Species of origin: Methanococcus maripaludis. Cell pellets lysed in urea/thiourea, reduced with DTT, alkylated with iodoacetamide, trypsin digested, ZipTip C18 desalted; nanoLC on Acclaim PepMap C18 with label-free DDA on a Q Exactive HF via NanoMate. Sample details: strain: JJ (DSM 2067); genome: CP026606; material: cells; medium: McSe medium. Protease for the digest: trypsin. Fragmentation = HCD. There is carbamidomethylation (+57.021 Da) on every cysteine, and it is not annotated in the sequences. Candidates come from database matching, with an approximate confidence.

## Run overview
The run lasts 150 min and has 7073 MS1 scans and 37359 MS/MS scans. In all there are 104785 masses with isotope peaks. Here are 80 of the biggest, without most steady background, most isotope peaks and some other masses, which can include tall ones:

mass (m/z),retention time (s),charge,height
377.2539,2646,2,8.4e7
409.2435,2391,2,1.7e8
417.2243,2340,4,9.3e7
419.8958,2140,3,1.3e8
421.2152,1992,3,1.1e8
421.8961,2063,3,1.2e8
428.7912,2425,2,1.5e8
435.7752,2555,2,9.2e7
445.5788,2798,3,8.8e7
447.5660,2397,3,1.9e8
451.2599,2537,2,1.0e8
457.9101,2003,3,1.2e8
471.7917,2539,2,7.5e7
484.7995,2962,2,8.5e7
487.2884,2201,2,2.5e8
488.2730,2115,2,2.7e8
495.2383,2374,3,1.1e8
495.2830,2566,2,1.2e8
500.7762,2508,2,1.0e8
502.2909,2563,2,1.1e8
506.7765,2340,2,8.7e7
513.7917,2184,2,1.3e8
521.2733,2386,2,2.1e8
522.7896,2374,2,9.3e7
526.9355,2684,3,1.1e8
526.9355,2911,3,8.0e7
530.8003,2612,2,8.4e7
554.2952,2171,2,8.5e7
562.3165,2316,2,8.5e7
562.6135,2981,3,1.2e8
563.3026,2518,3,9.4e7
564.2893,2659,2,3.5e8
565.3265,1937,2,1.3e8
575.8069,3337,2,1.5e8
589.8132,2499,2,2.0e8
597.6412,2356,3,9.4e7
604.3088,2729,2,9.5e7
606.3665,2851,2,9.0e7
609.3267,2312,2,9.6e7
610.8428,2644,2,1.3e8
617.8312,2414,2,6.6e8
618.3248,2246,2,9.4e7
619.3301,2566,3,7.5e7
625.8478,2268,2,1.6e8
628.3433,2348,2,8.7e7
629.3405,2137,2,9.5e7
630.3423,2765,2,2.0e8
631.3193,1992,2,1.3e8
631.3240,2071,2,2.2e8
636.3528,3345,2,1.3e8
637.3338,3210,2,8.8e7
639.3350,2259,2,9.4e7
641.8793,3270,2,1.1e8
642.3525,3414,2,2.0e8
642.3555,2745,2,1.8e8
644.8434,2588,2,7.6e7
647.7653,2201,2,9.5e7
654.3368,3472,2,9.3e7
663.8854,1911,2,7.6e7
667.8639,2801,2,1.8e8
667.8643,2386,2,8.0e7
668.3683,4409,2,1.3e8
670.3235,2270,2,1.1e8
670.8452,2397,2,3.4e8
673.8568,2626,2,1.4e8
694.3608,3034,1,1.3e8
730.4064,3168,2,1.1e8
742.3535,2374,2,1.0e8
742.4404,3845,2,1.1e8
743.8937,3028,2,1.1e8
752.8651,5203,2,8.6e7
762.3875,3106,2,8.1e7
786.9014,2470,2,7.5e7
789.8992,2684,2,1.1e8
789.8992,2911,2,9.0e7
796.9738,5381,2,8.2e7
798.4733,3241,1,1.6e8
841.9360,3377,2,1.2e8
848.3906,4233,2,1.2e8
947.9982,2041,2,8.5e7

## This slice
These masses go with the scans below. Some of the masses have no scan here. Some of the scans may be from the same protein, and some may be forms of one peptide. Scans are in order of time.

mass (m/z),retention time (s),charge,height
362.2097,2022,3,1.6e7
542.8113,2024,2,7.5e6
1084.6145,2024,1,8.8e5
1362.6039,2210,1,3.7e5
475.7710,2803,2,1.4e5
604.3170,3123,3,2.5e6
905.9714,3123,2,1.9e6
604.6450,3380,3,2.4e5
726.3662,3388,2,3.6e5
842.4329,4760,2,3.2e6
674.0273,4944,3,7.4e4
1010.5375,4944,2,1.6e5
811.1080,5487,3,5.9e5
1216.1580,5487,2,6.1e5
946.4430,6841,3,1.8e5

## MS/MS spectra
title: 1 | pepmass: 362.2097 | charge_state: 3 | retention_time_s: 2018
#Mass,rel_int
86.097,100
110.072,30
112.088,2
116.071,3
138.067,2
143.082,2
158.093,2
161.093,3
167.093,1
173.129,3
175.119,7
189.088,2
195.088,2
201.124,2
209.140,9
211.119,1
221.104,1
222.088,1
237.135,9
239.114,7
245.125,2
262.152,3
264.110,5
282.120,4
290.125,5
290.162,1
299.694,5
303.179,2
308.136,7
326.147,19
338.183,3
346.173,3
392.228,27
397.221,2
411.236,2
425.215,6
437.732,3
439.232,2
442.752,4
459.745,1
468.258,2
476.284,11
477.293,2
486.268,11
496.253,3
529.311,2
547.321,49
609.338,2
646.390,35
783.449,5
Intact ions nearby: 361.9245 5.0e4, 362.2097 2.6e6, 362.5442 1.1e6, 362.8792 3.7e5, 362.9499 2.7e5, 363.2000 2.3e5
Top hit: ISTHVALTSR (confidence 0.99)
Fragment matches:
175.12: y1
262.15: y2
476.28: y4
547.32: y5
646.39: y6
783.45: y7
392.23: y7(2+)
442.75: y8(2+)
486.27: y9(2+)
201.12: b2
439.23: b4
609.34: b6
158.09: y1-NH3
245.13: y2-NH3
346.17: y3-NH3
529.31: y5-H2O
173.13: a2
411.24: a4
161.09: int. ST-CO
189.09: int. ST
209.14: int. HV-CO
211.12: int. TH-CO
221.10: int. TH-H2O
237.14: int. HV
239.11: int. TH
308.14: int. STH-H2O
326.15: int. STH
338.18: int. THV
425.22: int. STHV
86.10: Imm-L/I
110.07: Imm-H
112.09: Imm-R-NH3

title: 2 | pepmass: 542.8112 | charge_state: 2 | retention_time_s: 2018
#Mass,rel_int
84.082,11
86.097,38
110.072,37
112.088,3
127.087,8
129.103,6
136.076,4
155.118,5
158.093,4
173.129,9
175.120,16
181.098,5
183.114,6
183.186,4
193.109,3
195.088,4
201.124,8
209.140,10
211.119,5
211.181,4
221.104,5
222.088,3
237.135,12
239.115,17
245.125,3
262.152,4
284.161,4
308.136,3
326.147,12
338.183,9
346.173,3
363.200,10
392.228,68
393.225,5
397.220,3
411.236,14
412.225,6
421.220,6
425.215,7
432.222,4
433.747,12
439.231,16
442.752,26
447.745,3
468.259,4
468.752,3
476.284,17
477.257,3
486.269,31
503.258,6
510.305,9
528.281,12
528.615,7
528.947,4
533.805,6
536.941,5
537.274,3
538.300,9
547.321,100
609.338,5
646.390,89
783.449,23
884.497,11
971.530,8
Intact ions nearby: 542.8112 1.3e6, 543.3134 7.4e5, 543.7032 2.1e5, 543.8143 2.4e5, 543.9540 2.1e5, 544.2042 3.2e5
Same neutral mass as scan 1, at another charge and at about the same time. The peaks in common include scan 1's y2, y4, y5, y6, y7, y7(2+), y8(2+) and y9(2+).
Top hit: ISTHVALTSR (confidence 0.99)
Fragment matches:
175.12: y1
262.15: y2
363.20: y3
476.28: y4
547.32: y5
646.39: y6
783.45: y7
392.23: y7(2+)
884.50: y8
442.75: y8(2+)
971.53: y9
486.27: y9(2+)
201.12: b2
439.23: b4
538.30: b5
609.34: b6
158.09: y1-NH3
245.13: y2-NH3
346.17: y3-NH3
433.75: y8-H2O(2+)
183.11: b2-H2O
284.16: b3-H2O
421.22: b4-H2O
173.13: a2
411.24: a4
510.31: a5
533.81: prec-H2O(2+)
209.14: int. HV-CO
211.12: int. TH-CO
221.10: int. TH-H2O
237.14: int. HV
239.12: int. TH
308.14: int. STH-H2O
326.15: int. STH
338.18: int. THV
425.22: int. STHV
86.10: Imm-L/I
110.07: Imm-H
112.09: Imm-R-NH3

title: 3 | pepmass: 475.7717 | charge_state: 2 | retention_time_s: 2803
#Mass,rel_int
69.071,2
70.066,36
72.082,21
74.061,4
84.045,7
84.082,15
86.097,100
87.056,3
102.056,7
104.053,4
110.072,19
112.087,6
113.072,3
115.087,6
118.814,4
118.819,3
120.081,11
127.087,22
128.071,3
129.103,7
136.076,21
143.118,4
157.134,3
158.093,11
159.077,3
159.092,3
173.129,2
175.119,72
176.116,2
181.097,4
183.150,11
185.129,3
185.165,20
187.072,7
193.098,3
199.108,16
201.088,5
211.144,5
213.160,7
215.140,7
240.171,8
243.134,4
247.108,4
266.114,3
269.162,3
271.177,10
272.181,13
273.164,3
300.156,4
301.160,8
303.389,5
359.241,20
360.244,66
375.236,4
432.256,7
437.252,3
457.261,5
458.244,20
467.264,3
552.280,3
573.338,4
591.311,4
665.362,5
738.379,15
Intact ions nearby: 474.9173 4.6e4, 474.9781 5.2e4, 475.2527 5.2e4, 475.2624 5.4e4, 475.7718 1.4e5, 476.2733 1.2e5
Top hit: IVFDTVTR (confidence 0.40)
Fragment matches:
175.12: y1
375.24: y3
591.31: y5
738.38: y6
213.16: b2
158.09: y1-NH3
185.17: a2
72.08: Imm-V
74.06: Imm-T
86.10: Imm-L/I
112.09: Imm-R-NH3
120.08: Imm-F

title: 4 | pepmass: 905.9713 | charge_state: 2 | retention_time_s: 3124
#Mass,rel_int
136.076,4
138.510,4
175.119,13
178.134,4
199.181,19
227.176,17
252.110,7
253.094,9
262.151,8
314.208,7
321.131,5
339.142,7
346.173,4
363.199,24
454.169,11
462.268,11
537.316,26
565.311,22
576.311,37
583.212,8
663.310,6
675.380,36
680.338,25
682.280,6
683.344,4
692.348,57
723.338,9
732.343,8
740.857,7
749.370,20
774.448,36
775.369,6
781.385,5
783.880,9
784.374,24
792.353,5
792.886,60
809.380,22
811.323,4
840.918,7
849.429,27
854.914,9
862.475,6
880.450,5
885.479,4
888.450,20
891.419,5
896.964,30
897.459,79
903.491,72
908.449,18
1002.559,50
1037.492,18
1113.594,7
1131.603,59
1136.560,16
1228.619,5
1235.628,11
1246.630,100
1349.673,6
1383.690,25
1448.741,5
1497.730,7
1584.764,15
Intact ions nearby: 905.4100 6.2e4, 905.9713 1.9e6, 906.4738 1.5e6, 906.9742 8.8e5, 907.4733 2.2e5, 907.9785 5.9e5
Top hit: LLSNHDEVEVVNVTSR (confidence 0.99)
Fragment matches:
175.12: y1
262.15: y2
363.20: y3
462.27: y4
576.31: y5
675.38: y6
774.45: y7
903.49: y8
1002.56: y9
1131.60: y10
1246.63: y11
1383.69: y12
692.35: y12(2+)
1497.73: y13
749.37: y13(2+)
1584.76: y14
792.89: y14(2+)
849.43: y15(2+)
227.18: b2
314.21: b3
565.31: b5
680.34: b6
809.38: b7
908.45: b8
1037.49: b9
1136.56: b10
1235.63: b11
1349.67: b12
1448.74: b13
346.17: y3-NH3
885.48: y8-H2O
1113.59: y10-H2O
1228.62: y11-H2O
683.34: y12-H2O(2+)
740.86: y13-NH3(2+)
783.88: y14-H2O(2+)
784.37: y14-NH3(2+)
840.92: y15-NH3(2+)
663.31: b6-NH3
792.35: b7-NH3
891.42: b8-NH3
199.18: a2
537.32: a5
781.39: a7
880.45: a8
896.96: prec-H2O(2+)
897.46: prec-NH3(2+)
252.11: int. NH
253.09: int. HD
321.13: int. SNH-H2O
339.14: int. SNH
454.17: int. SNHD

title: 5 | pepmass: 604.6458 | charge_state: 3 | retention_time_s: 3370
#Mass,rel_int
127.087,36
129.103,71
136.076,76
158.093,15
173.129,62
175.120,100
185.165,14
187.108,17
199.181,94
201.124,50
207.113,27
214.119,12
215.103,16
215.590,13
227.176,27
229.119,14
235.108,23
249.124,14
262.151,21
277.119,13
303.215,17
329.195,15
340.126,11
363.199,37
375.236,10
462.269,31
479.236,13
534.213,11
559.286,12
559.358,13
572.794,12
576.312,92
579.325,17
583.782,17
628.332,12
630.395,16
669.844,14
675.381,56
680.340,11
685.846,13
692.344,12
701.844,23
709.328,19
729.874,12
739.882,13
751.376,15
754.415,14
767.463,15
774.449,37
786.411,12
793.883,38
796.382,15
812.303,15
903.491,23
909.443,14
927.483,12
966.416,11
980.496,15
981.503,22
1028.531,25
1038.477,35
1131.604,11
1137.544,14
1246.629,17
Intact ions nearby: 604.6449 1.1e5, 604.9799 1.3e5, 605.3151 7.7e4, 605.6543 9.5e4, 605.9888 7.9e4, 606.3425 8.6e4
Relative to scan 4, the neutral mass is about 0.99 Da heavier. The peaks in common include that scan's y4, y5, y6, y7, y8, y10, y11 and y12(2+). Shifted by that mass: that scan's b9 to 1038.48, b10 to 1137.54.
Top hit: LLSN(deam)HDEVEVVNVTSR (confidence 0.95)
Fragment matches:
175.12: y1
262.15: y2
363.20: y3
462.27: y4
576.31: y5
675.38: y6
774.45: y7
903.49: y8
1131.60: y10
1246.63: y11
692.34: y12(2+)
227.18: b2
1038.48: b9
1137.54: b10
158.09: y1-NH3
559.29: y5-NH3
199.18: a2
173.13: int. LS-CO
201.12: int. LS
214.12: int. VN
229.12: int. EV
340.13: int. SN(deam)H

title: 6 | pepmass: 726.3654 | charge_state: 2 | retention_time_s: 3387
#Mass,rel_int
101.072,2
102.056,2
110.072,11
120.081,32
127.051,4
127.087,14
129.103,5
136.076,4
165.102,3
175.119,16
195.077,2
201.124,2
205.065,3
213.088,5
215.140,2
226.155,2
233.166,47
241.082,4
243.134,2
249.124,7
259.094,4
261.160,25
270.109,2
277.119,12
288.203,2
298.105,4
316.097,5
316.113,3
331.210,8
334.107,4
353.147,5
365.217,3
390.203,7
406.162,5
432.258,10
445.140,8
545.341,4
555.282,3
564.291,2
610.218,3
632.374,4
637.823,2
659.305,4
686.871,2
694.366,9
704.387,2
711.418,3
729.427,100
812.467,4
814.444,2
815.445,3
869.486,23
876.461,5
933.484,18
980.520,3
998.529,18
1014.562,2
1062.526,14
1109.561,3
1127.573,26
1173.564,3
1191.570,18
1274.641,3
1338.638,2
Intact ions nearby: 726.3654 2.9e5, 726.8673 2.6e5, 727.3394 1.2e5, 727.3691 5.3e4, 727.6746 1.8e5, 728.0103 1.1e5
Top hit: IFEEGM(ox)PSLTGVR (confidence 0.99)
Fragment matches:
175.12: y1
331.21: y3
432.26: y4
545.34: y5
632.37: y6
729.43: y7
365.22: y7(2+)
876.46: y8
933.48: y9
1062.53: y10
1191.57: y11
1338.64: y12
261.16: b2
390.20: b3
711.42: y7-H2O
812.47: y8-CH4SO
869.49: y9-CH4SO
998.53: y10-CH4SO
1127.57: y11-CH4SO
1173.56: y11-H2O
1274.64: y12-CH4SO
659.31: b6-CH4SO
233.17: a2
694.37: prec-CH4SO(2+)
201.12: int. SL
205.07: int. GM(ox)
215.14: int. LT
241.08: int. EE-H2O
249.12: int. FE-CO
259.09: int. EE
277.12: int. FE
298.11: int. EEG-H2O
316.10: int. EGM(ox)-H2O
316.11: int. EEG
334.11: int. EGM(ox)
406.16: int. FEE
102.06: Imm-E
120.08: Imm-F

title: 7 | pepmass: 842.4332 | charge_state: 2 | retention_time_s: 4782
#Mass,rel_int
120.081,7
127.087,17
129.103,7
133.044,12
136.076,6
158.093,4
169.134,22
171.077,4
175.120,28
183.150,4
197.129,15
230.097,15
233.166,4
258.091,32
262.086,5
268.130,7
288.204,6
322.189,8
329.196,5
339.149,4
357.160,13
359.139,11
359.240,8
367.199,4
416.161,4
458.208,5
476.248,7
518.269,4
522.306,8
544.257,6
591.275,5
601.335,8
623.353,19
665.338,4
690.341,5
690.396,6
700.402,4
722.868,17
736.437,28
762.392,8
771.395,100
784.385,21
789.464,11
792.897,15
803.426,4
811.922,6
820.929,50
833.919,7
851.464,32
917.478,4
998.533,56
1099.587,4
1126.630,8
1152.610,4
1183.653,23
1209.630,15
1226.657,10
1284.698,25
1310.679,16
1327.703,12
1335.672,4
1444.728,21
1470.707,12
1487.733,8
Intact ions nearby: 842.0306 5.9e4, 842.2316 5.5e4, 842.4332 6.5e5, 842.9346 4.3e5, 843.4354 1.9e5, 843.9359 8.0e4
Top hit: VPCTGK(carb)FDITYALR (confidence 0.90)
Fragment matches:
175.12: y1
288.20: y2
359.24: y3
522.31: y4
623.35: y5
736.44: y6
851.46: y7
998.53: y8
1226.66: y10
1327.70: y11
1487.73: y12
792.90: y13(2+)
197.13: b2
357.16: b3
458.21: b4
158.09: y1-NH3
1152.61: y9-NH3
1209.63: y10-NH3
1310.68: y11-NH3
1470.71: y12-NH3
784.39: y13-NH3(2+)
339.15: b3-H2O
169.13: a2
833.92: prec-NH3(2+)
230.10: int. PC-CO
258.09: int. PC
262.09: int. CT
359.14: int. PCT
416.16: int. PCTG
120.08: Imm-F
133.04: Imm-C(cam)
136.08: Imm-Y

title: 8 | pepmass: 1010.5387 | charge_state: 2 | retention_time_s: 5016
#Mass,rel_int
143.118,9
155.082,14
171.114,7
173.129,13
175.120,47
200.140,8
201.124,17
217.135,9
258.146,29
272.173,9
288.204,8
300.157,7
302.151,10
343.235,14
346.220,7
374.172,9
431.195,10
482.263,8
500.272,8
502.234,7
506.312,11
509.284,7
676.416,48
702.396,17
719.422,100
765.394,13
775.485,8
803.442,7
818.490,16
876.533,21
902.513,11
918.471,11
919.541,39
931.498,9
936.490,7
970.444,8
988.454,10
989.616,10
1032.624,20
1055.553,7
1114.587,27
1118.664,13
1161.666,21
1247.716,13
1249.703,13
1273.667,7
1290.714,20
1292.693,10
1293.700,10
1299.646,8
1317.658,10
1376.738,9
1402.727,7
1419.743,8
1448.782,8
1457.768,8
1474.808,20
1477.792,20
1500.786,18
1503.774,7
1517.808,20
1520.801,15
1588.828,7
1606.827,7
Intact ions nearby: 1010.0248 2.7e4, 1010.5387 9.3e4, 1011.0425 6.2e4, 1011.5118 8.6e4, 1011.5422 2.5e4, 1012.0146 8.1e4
Top hit: SLGLETEEEITVPIYK(carb)R (confidence 0.90)
Fragment matches:
175.12: y1
346.22: y2
509.28: y3
719.42: y5
818.49: y6
919.54: y7
1032.62: y8
1161.67: y9
1290.71: y10
1419.74: y11
1520.80: y12
201.12: b2
258.15: b3
500.27: b5
988.45: b9
702.40: y5-NH3
902.51: y7-NH3
1402.73: y11-NH3
1503.77: y12-NH3
482.26: b5-H2O
970.44: b9-H2O
173.13: a2
143.12: int. LG-CO
171.11: int. LG
300.16: int. GLE

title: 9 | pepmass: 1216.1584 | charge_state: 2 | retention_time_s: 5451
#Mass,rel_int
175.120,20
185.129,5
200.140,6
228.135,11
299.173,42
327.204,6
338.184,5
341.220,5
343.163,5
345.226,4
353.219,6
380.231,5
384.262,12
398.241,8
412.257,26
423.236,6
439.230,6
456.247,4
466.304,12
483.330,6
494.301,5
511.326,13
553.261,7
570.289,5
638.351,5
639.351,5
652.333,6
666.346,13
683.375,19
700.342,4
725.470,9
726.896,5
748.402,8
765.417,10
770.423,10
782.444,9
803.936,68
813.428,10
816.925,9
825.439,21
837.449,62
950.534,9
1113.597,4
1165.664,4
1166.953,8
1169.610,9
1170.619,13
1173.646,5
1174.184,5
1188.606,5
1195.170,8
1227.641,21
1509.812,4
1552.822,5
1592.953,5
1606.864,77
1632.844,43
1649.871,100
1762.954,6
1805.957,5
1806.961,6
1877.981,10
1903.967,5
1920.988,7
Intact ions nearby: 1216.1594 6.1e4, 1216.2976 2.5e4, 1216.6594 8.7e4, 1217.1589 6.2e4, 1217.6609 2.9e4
Top hit: ALNLVDGVPGPK(carb)GGYIPTSLTYR (confidence 0.90)
Fragment matches:
175.12: y1
338.18: y2
439.23: y3
639.35: y5
837.45: y7
950.53: y8
1113.60: y9
1170.62: y10
1227.64: y11
748.40: y13(2+)
1552.82: y14
1649.87: y15
825.44: y15(2+)
1805.96: y17
1920.99: y18
185.13: b2
299.17: b3
412.26: b4
511.33: b5
683.38: b7
782.44: b8
1632.84: y15-NH3
816.93: y15-NH3(2+)
1903.97: y18-NH3
494.30: b5-NH3
666.35: b7-NH3
765.42: b8-NH3
384.26: a4
483.33: a5
200.14: int. LN-CO
228.14: int. LN
327.20: int. NLV
341.22: int. LNL
423.24: int. PGPK(carb)
1806.96: y17 isotope

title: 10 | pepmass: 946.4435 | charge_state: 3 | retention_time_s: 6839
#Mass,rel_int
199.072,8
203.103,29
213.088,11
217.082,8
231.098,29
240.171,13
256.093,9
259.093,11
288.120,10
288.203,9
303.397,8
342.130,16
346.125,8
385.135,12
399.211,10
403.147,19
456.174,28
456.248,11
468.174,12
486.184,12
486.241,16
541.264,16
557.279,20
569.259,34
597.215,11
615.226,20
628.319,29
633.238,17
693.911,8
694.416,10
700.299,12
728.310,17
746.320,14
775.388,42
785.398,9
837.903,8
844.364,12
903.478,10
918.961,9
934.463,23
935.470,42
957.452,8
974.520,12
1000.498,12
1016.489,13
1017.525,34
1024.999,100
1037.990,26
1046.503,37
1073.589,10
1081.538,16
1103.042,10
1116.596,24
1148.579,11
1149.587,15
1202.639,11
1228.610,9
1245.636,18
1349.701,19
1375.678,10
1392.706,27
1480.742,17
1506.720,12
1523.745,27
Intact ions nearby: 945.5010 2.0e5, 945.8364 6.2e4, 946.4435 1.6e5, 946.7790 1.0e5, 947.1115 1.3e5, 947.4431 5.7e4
Top hit: no confident match

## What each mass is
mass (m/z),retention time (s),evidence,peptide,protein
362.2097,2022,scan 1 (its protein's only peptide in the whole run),ISTHVALTSR,MMP1425 (or a close relative) (rests on one peptide)
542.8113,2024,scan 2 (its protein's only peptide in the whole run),ISTHVALTSR,MMP1425 (or a close relative) (rests on one peptide)
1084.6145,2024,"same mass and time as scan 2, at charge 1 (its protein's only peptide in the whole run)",ISTHVALTSR,MMP1425 (or a close relative) (rests on one peptide)
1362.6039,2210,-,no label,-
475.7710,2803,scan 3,IVFDTVTR (only a guess),"CBS domain-containing protein (A0A7J9PBM1), if the peptide is right"
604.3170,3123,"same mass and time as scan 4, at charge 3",LLSNHDEVEVVNVTSR,argC
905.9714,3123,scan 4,LLSNHDEVEVVNVTSR,argC
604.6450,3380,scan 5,LLSN(deam)HDEVEVVNVTSR,argC
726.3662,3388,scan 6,IFEEGM(ox)PSLTGVR,argC
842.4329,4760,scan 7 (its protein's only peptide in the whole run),VPCTGK(carb)FDITYALR,vhuD (rests on one peptide)
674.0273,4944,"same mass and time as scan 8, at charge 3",SLGLETEEEITVPIYK(carb)R,CBS domain-containing protein (A0A7J9PBM1)
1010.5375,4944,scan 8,SLGLETEEEITVPIYK(carb)R,CBS domain-containing protein (A0A7J9PBM1)
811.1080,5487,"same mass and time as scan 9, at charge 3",ALNLVDGVPGPK(carb)GGYIPTSLTYR,CBS domain-containing protein (A0A7J9PBM1)
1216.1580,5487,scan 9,ALNLVDGVPGPK(carb)GGYIPTSLTYR,CBS domain-containing protein (A0A7J9PBM1)
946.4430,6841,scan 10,no label,-

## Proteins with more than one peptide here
- Scans 4, 5 and 6: 2 peptides of N-acetyl-gamma-glutamyl-phosphate reductase (argC, Q6M102). These scans cover residues 20-35 and 273-285 of its 343 residues.
- Scans 8 and 9: 2 peptides of CBS domain-containing protein (HNP87_000982, A0A7J9PBM1). These scans cover residues 50-89 of its 303 residues. Scan 3 may belong here too.